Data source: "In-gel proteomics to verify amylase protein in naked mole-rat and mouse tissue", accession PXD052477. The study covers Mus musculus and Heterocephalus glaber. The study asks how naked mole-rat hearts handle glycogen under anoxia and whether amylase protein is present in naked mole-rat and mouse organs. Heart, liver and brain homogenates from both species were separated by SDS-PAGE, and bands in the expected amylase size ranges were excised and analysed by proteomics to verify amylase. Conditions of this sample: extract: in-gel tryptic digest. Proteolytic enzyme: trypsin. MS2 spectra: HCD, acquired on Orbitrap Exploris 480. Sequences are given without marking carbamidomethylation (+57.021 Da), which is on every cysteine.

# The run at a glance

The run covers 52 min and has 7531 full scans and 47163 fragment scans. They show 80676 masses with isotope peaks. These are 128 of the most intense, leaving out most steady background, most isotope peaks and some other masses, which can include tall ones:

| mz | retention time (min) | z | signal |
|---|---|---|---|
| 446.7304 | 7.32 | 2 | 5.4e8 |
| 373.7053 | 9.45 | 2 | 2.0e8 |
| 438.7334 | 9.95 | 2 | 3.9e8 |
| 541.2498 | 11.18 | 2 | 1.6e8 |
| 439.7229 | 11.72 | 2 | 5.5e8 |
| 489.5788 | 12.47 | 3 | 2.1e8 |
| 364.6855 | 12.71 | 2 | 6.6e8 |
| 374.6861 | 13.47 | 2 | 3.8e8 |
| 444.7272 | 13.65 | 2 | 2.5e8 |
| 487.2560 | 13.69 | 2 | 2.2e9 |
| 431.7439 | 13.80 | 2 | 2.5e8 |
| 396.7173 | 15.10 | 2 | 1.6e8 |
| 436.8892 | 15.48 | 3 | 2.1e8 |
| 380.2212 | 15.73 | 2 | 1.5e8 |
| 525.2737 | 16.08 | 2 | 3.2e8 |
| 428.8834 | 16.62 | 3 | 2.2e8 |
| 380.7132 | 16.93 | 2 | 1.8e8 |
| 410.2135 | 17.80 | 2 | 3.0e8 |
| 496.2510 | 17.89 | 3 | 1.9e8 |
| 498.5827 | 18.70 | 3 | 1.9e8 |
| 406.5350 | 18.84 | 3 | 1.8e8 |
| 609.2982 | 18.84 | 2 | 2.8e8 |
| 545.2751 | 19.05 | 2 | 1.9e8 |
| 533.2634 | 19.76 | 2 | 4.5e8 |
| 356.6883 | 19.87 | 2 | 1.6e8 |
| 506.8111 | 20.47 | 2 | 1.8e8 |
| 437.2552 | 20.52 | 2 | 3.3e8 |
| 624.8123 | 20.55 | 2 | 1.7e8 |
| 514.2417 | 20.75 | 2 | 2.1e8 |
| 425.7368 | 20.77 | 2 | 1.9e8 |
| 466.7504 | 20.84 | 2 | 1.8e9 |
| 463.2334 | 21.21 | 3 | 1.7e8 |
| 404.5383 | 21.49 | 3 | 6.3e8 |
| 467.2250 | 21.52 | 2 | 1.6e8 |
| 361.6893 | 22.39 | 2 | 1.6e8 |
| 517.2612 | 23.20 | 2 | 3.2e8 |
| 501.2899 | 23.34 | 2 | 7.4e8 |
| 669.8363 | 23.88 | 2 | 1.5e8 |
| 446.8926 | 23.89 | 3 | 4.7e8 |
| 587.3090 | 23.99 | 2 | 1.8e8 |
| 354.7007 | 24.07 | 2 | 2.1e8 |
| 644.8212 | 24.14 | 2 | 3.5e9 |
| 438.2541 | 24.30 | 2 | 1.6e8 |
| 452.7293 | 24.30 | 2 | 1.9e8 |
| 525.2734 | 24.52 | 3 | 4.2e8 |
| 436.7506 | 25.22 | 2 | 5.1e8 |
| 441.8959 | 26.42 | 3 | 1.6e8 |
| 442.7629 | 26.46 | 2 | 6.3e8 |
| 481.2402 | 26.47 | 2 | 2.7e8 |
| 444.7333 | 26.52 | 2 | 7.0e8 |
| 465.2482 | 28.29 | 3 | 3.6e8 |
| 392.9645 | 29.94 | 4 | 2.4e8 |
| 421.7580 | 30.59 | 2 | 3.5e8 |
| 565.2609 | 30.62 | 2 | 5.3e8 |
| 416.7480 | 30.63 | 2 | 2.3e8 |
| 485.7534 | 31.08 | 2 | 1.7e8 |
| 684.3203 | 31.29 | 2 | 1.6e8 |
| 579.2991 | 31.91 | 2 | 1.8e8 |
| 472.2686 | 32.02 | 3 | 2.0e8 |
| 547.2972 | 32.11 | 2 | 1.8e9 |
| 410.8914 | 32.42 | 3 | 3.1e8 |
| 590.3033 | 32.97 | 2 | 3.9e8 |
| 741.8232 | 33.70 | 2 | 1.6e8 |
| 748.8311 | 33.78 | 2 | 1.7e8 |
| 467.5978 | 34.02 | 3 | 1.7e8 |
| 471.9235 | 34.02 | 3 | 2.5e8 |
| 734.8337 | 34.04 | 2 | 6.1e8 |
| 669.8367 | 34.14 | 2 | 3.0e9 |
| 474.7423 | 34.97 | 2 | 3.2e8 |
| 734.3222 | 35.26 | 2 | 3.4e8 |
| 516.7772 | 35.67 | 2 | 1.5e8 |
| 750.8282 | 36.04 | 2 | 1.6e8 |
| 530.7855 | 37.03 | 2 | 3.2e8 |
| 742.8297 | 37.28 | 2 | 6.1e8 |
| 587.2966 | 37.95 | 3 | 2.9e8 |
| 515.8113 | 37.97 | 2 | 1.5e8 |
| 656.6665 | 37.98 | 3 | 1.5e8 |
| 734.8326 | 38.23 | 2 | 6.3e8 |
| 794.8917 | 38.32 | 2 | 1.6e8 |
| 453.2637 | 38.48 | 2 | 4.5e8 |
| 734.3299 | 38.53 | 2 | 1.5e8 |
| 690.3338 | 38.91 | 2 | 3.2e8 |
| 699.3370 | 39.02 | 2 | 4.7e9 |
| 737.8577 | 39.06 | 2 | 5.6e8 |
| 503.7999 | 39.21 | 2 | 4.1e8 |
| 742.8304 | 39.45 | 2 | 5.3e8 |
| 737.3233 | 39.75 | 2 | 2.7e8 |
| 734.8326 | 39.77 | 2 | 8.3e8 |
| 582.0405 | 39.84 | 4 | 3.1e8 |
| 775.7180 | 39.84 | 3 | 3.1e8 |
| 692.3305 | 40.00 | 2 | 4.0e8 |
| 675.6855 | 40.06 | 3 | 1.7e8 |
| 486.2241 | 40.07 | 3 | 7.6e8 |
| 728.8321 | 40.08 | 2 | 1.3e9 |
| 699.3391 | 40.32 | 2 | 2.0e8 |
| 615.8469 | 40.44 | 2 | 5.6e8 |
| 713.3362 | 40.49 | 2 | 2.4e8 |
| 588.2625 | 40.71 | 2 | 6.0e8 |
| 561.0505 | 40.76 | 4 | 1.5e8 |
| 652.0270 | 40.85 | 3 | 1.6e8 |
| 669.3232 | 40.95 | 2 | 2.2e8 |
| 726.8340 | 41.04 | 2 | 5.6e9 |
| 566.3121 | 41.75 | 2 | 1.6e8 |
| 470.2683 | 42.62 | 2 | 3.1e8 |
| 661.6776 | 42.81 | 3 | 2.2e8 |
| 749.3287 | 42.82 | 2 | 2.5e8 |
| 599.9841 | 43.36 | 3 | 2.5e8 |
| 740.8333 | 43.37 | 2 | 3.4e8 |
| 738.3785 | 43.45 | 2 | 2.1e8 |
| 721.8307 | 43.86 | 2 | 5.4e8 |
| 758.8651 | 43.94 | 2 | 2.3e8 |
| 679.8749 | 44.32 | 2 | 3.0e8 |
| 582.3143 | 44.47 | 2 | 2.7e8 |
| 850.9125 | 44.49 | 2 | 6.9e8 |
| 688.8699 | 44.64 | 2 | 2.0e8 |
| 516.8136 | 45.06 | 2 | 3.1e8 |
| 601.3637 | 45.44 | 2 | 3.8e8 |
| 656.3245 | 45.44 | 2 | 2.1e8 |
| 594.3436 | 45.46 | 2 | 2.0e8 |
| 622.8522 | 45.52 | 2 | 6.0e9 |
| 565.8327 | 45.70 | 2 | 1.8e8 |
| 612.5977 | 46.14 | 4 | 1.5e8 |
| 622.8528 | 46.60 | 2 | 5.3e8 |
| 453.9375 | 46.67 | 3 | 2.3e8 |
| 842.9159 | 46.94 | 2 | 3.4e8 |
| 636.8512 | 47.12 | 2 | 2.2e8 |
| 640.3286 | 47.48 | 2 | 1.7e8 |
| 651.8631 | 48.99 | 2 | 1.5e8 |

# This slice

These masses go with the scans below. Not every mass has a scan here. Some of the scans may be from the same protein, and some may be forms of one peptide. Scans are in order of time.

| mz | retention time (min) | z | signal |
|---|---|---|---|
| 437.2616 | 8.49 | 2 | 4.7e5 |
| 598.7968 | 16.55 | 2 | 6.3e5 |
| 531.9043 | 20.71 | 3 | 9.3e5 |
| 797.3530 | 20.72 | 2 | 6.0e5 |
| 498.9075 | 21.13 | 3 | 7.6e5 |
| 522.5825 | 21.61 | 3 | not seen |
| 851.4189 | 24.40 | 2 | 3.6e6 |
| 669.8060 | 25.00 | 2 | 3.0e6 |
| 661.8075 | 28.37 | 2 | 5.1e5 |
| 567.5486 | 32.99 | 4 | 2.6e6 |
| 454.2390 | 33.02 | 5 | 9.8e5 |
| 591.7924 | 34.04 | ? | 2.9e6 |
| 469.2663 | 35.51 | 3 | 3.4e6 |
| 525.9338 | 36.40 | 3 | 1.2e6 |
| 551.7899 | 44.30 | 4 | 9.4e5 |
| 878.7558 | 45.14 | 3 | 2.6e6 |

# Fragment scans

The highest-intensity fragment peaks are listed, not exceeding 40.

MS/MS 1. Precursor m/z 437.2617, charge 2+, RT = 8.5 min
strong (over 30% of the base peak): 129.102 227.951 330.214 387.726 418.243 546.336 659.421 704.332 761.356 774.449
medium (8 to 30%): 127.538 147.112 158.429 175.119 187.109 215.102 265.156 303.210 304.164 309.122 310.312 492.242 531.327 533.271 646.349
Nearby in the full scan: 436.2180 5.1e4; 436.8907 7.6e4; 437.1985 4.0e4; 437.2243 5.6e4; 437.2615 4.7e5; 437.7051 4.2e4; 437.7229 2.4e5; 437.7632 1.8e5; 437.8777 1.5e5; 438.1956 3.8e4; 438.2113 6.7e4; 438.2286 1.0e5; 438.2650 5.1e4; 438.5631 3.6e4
Candidate: VDIKDRK (prob. 95%)
From: GTP-binding nuclear protein Ran (Ran, P62827, Mus musculus)
Assignments:
ion	m/z
y1-18	129.102
y1	147.112
a2	187.109
b2	215.102
y4-17^2+	265.156
y2	303.210
y5^2+	330.214
y6^2+	387.726
y3	418.243
y4	546.336
y5	659.421
y6	774.449

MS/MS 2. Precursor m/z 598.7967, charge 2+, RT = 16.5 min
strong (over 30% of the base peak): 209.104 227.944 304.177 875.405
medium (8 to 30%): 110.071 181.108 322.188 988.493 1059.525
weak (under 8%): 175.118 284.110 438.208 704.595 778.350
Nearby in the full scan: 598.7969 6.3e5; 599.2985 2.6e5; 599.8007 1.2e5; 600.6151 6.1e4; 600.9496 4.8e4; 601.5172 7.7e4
Candidate: HAIPCSPATSR (prob. 99%)
From: Heme oxygenase 1 (HMOX1, A0A0P6JUP0, Heterocephalus glaber)
Assignments:
ion	m/z
imm(H)	110.071
y1	175.118
a2	181.108
b2	209.104
b3-18	304.177
b3	322.188
y8^2+	438.208
y7	778.350
y8	875.405
y9	988.493
y10	1059.525

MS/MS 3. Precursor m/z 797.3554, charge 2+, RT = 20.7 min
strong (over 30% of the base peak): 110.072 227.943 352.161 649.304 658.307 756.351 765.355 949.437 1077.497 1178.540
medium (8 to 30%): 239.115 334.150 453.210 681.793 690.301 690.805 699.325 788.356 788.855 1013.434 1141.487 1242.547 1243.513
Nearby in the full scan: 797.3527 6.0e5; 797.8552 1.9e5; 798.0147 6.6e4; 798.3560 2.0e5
Candidate: DVHTQAENTEFM[Oxidation]R (prob. 90%)
From: Heme oxygenase 1 (HMOX1, A0A0P6JUP0, Heterocephalus glaber)
Assignments:
ion	m/z
imm(H)	110.072
b3-18	334.150
b3	352.161
b4	453.210
y11-64^2+	658.307
y11-17^2+	681.793
y11^2+	690.301
y11^2+ isotope	690.805
y5	699.325
precursor-64^2+	765.355
precursor-18^2+	788.356
precursor-18^2+ isotope	788.855
y8-64	949.437
y8	1013.434
y9-64	1077.497
y9	1141.487
y10-64	1178.540
y10	1242.547

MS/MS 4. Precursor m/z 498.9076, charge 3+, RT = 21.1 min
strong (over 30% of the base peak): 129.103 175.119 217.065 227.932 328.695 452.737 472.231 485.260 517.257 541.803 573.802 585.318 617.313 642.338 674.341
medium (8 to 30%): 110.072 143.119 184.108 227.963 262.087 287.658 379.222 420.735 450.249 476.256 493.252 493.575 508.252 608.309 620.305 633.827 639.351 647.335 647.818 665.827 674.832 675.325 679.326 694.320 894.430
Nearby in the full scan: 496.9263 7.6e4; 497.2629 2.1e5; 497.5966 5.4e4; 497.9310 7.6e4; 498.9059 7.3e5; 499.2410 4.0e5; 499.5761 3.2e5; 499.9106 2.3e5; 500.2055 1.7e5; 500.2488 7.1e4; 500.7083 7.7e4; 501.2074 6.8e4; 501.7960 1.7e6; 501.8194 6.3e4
Candidate: M[Oxidation]NSLEM[Oxidation]TPEVRR (prob. 99%)
From: Heme oxygenase 1 (HMOX1, A0A0P6JUP0, Heterocephalus glaber)
Assignments:
ion	m/z
y1	175.119
b2	262.087
y5^2+	328.695
y6^2+	379.222
y7-64^2+	420.735
y7^2+	452.737
y8-64^2+	485.260
y8-18^2+	508.252
y8^2+	517.257
y9-64^2+	541.803
y9^2+	573.802
y10-64^2+	585.318
y10-18^2+	608.309
y10^2+	617.313
y5-17	639.351
y11-64^2+	642.338
y11-17^2+	665.827
y11^2+	674.341

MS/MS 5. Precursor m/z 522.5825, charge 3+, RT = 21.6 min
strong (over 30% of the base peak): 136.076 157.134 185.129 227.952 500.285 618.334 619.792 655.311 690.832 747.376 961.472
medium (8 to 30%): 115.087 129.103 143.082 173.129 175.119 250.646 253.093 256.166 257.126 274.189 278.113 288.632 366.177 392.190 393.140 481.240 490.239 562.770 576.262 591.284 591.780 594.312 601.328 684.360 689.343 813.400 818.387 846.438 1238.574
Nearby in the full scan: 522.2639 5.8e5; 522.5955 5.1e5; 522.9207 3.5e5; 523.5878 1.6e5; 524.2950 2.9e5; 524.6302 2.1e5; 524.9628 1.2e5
Candidate: ARM[Oxidation]NSLEM[Oxidation]TPEVR (prob. 75%)
From: Heme oxygenase 1 (HMOX1, A0A0P6JUP0, Heterocephalus glaber), if the peptide is right
Assignments:
ion	m/z
y1	175.119
y4^2+	250.646
y2	274.189
b5^2+	288.632
y6-17^2+	366.177
y4	500.285
b5	576.262
y5	601.328
b6	689.343
b7	818.387
Probable co-eluting peptide: ALAAGGYDVEKNNSR (3+, m/z 522.26): b2 185.129, b3 256.166, y4 490.239, y5 618.334, y6 747.376, y8 961.472, y11 1238.574

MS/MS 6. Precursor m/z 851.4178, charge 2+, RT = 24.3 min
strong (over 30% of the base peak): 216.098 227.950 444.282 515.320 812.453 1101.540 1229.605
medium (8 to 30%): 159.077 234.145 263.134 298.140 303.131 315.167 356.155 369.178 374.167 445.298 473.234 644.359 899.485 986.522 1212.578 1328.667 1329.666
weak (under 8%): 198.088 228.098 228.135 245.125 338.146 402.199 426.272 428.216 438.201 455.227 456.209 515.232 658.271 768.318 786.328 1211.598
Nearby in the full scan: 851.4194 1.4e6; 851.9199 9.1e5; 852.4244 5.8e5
Candidate: ASSQVQDSSPAEAPLSK (prob. 99%)
From: Heme oxygenase 1 (HMOX1, A0A0P6JUP0, Heterocephalus glaber)
Assignments:
ion	m/z
b2	159.077
internal SQ-18	198.088
internal SQ	216.098
b3-18	228.098
internal QV	228.135
y2	234.145
internal PAE	298.140
internal SSQ	303.131
internal SQV	315.167
b4-18	356.155
internal PAEA	369.178
b4	374.167
internal SSQV	402.199
y4-18	426.272
y4	444.282
b5-18	455.227
b5-17	456.209
b5	473.234
y5	515.320
y6	644.359
b8-17	786.328
y8	812.453
y9	899.485
y10	986.522
y11	1101.540
y12-18	1211.598
y12-17	1212.578
y12	1229.605
y13	1328.667
y13 isotope	1329.666

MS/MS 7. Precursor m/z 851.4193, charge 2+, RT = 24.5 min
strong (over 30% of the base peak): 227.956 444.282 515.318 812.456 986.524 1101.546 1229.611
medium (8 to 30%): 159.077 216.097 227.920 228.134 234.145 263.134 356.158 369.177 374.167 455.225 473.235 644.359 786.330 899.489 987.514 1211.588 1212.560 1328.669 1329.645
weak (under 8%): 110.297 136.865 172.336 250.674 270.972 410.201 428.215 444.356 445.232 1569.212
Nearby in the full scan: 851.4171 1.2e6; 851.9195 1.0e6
The same precursor as scan 6 and at about the same time. The peaks in common include that scan's y5, y6, y8, y9, y10, y11, y12 and y13.
Candidate: ASSQVQDSSPAEAPLSK (prob. 99%)
From: Heme oxygenase 1 (HMOX1, A0A0P6JUP0, Heterocephalus glaber)
Assignments:
ion	m/z
b2	159.077
internal SQ	216.097
internal QV	228.134
y2	234.145
b4-18	356.158
internal PAEA	369.177
b4	374.167
y4	444.282
b5-18	455.225
b5	473.235
y5	515.318
y6	644.359
b8-17	786.330
y8	812.456
y9	899.489
y10	986.524
y11	1101.546
y12-18	1211.588
y12-17	1212.560
y12	1229.611
y13	1328.669

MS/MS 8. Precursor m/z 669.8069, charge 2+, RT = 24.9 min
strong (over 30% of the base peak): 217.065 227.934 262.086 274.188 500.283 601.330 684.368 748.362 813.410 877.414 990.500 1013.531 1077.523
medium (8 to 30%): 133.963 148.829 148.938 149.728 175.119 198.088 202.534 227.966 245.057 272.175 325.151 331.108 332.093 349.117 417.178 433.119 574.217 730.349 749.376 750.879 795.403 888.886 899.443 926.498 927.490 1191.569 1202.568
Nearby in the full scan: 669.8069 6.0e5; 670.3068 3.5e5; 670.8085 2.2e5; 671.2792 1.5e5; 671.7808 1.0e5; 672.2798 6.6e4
Candidate: M[Oxidation]NSLEM[Oxidation]TPEVR (prob. 99%)
From: Heme oxygenase 1 (HMOX1, A0A0P6JUP0, Heterocephalus glaber)
Assignments:
ion	m/z
y1	175.119
b2-64	198.088
b2-17	245.057
b2	262.086
y2	274.188
b3-18	331.108
b3-17	332.093
b3	349.117
y4	500.283
b5-17	574.217
y5	601.330
y6-64	684.368
y6-18	730.349
y6	748.362
y7-64	813.410
y7	877.414
y8-64	926.498
y8	990.500
y9-64	1013.531
y9	1077.523
y10	1191.569

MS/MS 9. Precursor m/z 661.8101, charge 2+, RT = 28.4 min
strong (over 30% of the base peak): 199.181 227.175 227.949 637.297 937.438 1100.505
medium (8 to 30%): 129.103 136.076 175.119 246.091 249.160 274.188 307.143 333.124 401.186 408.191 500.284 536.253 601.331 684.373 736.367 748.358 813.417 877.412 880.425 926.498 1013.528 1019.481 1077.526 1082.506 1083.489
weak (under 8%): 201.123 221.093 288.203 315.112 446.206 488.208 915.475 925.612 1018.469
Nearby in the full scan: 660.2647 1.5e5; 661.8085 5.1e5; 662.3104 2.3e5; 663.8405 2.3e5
Compared with scan 8, this peptide measures about 15.99 Da lighter. Recurring here: that scan's y1, y2, y4, y5, y7 and y9. Moved by the same mass: scan 8's b2 to 246.091, b3 to 333.124.
Candidate: MNSLEM[Oxidation]TPEVR (prob. 99%)
From: Heme oxygenase 1 (HMOX1, A0A0P6JUP0, Heterocephalus glaber)
Assignments:
ion	m/z
y1	175.119
b2	246.091
y2	274.188
b3-18	315.112
b3	333.124
b4	446.206
y4	500.284
y5	601.331
y6-64	684.373
y7-64	813.417
y7	877.412
y8-64	926.498
y9-64	1013.528
y9	1077.526

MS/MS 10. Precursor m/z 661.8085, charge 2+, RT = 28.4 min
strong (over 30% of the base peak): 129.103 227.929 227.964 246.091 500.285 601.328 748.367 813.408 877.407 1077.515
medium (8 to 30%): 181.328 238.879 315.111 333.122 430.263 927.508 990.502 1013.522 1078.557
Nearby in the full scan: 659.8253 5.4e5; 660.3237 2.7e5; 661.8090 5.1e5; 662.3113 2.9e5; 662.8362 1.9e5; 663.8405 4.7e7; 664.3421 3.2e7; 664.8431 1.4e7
The same precursor as scan 9 and at about the same time. Recurring here: scan 9's b2, b3, y4, y5, y7 and y9.
Candidate: MNSLEM[Oxidation]TPEVR (prob. 99%)
From: Heme oxygenase 1 (HMOX1, A0A0P6JUP0, Heterocephalus glaber)
Assignments:
ion	m/z
b2	246.091
b3-18	315.111
b3	333.122
y4	500.285
y5	601.328
y6	748.367
y7-64	813.408
y7	877.407
y8	990.502
y9-64	1013.522
y9	1077.515

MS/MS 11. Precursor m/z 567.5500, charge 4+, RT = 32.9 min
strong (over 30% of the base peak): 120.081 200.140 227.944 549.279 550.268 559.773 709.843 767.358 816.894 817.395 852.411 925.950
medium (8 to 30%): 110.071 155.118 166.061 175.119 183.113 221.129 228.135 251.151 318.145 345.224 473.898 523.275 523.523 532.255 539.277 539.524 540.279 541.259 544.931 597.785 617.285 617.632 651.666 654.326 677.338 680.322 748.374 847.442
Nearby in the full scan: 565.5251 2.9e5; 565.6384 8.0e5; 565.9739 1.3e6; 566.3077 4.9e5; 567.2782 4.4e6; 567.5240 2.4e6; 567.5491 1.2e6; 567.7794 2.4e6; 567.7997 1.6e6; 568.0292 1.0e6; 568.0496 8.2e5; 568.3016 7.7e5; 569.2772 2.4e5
Candidate: IHEVGRM[Oxidation]EPELLVAHTYTR (prob. 90%)
From: Heme oxygenase 1 (HMOX1, A0A0P6JUP0, Heterocephalus glaber)
Assignments:
ion	m/z
imm(H)	110.071
y1	175.119
b2	251.151
y18^4+	539.277
y18^4+ isotope	539.524
y4	540.279
b10^2+	597.785
b11^2+	654.326
y5	677.338
y6	748.374
y7	847.442

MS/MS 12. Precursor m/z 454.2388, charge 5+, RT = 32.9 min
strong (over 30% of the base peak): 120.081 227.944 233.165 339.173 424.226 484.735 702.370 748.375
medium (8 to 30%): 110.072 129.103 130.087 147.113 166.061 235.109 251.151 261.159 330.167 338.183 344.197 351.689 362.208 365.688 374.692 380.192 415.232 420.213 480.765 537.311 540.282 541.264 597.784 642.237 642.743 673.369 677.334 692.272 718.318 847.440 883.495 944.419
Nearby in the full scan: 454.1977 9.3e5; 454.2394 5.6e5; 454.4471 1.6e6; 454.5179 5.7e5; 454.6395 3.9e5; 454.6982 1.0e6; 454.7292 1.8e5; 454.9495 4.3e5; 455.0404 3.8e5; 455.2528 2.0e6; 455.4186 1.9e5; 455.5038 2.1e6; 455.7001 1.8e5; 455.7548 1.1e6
The same neutral mass as scan 11, at another charge and at about the same time. Shared peaks include that scan's b2, b10^2+, y4, y5, y6 and y7.
Candidate: IHEVGRM[Oxidation]EPELLVAHTYTR (prob. 99%)
From: Heme oxygenase 1 (HMOX1, A0A0P6JUP0, Heterocephalus glaber)
Assignments:
ion	m/z
imm(H)	110.072
b2	251.151
y5-18^2+	330.167
b6-17^2+	338.183
y5^2+	339.173
y6-18^2+	365.688
y6^2+	374.692
b3	380.192
b7^2+	420.213
y7^2+	424.226
y8^2+	480.765
b8^2+	484.735
y9^2+	537.311
y4	540.282
b10^2+	597.784
y5	677.334
y6	748.375
y7	847.440

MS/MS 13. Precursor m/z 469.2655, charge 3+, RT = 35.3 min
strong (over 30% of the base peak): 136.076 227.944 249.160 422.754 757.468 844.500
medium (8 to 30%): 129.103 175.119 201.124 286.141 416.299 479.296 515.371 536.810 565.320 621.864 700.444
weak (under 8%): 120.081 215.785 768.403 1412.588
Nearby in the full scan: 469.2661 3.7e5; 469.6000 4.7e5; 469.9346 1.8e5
Candidate: YLGDLSGGQVLKR (prob. 99%)
From: Heme oxygenase 1 (HMOX1, A0A0P6JUP0, Heterocephalus glaber)
Assignments:
ion	m/z
imm(Y)	136.076
y1	175.119
internal LS	201.124
a2	249.160
internal LGD	286.141
y3	416.299
y8^2+	422.754
y9^2+	479.296
y4	515.371
y10^2+	536.810
y11^2+	565.320
y12^2+	621.864
y6	700.444
y7	757.468
y8	844.500

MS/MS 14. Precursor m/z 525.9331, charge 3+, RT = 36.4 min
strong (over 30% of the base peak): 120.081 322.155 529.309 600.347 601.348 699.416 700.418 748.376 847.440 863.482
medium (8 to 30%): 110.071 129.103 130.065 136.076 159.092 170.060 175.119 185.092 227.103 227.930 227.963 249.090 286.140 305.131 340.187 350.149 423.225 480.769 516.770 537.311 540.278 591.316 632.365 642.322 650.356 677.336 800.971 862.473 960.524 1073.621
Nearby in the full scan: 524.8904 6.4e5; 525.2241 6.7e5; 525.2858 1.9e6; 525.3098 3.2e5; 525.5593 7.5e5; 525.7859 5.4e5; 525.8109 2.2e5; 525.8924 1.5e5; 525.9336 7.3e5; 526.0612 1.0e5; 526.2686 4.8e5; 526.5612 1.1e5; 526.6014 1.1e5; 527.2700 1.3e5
Compared with scan 12, the neutral mass is about 691.38 Da lighter. Shared peaks include scan 12's y4, y5, y6, y7, y8^2+ and y9^2+.
Candidate: M[Oxidation]EPELLVAHTYTR (prob. 99%)
From: Heme oxygenase 1 (HMOX1, A0A0P6JUP0, Heterocephalus glaber)
Assignments:
ion	m/z
imm(H)	110.071
imm(Y)	136.076
y1	175.119
a2	249.090
internal PEL	340.187
y8^2+	480.769
y9^2+	537.311
y4	540.278
y11^2+	650.356
y5	677.336
y6	748.376
y7	847.440
y8	960.524
y9	1073.621
Probable co-eluting peptide: WYVAPGVTR (2+, m/z 524.78): b2 350.149, y5 529.309, y6 600.347, y7 699.416, y8 862.473

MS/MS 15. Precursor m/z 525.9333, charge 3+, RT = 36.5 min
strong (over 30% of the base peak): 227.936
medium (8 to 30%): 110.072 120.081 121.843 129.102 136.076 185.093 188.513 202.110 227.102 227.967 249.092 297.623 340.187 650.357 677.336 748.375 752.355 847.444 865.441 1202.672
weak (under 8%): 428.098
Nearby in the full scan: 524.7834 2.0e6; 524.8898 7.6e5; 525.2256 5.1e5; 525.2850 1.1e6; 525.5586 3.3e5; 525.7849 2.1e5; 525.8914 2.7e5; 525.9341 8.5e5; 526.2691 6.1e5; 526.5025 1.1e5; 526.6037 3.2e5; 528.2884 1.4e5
The same precursor as scan 14 and at about the same time. Shared peaks include scan 14's y5, y6, y7 and y11^2+.
Candidate: M[Oxidation]EPELLVAHTYTR (prob. 90%)
From: Heme oxygenase 1 (HMOX1, A0A0P6JUP0, Heterocephalus glaber)
Assignments:
ion	m/z
imm(H)	110.072
imm(Y)	136.076
a2	249.092
internal PEL	340.187
y11^2+	650.357
y5	677.336
y6	748.375
y7	847.444

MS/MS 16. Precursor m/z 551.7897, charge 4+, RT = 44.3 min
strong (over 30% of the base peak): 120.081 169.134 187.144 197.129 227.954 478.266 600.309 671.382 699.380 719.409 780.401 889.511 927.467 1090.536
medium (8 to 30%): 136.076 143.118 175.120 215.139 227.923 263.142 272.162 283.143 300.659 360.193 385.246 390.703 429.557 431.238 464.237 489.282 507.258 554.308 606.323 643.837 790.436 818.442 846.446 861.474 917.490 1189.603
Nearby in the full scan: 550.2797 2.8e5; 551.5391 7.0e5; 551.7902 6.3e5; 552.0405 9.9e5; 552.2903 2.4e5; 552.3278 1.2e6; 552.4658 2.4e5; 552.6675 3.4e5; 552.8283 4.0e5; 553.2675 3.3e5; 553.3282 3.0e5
Candidate: IRDSQVFAPVYFPEELHR picked at isotope +1 (prob. 99%)
From: Heme oxygenase 1 (HMOX1, A0A0P6JUP0, Heterocephalus glaber)
Assignments:
ion	m/z
imm(F)	120.081
imm(Y)	136.076
internal PV-28	169.134
y1	175.120
internal PV	197.129
internal VY	263.142
b5^2+	300.659
internal PVY	360.193
y6^2+	390.703
y10^3+	429.557
y7^2+	464.237
internal PVYF	507.258
y4	554.308
b5	600.309
y10^2+	643.837
a6	671.382
b6	699.380
y6	780.401
b7	846.446
b8	917.490
y7	927.467
y8	1090.536
y9	1189.603

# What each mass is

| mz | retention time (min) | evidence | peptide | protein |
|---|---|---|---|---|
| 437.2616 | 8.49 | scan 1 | VDIKDRK | Ran |
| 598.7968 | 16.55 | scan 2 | HAIPCSPATSR | HMOX1 |
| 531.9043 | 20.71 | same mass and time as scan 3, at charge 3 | DVHTQAENTEFM[Oxidation]R | HMOX1 |
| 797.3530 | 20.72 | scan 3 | DVHTQAENTEFM[Oxidation]R | HMOX1 |
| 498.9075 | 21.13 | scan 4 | M[Oxidation]NSLEM[Oxidation]TPEVRR | HMOX1 |
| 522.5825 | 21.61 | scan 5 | ARM[Oxidation]NSLEM[Oxidation]TPEVR (uncertain) | HMOX1, if the peptide is right |
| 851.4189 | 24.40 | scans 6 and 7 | ASSQVQDSSPAEAPLSK | HMOX1 |
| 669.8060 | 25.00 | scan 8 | M[Oxidation]NSLEM[Oxidation]TPEVR | HMOX1 |
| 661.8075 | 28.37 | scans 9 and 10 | MNSLEM[Oxidation]TPEVR | HMOX1 |
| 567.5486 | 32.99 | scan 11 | IHEVGRM[Oxidation]EPELLVAHTYTR | HMOX1 |
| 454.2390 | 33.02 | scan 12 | IHEVGRM[Oxidation]EPELLVAHTYTR | HMOX1 |
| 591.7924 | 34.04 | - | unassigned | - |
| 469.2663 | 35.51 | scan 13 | YLGDLSGGQVLKR | HMOX1 |
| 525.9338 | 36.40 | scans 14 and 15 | M[Oxidation]EPELLVAHTYTR | HMOX1 |
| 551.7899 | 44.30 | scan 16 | IRDSQVFAPVYFPEELHR picked at isotope +1 | HMOX1 |
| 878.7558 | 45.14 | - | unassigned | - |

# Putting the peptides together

- Scans 2, 3, 4, 6, 7, 8, 9, 10, 11, 12, 13, 14, 15 and 16: 9 peptides of Heme oxygenase 1 (HMOX1, A0A0P6JUP0, Heterocephalus glaber). These scans cover residues 23-35, 68-85, 103-113, 118-149, 186-197 and 240-256 of its 289 residues. Scan 5 may belong here too.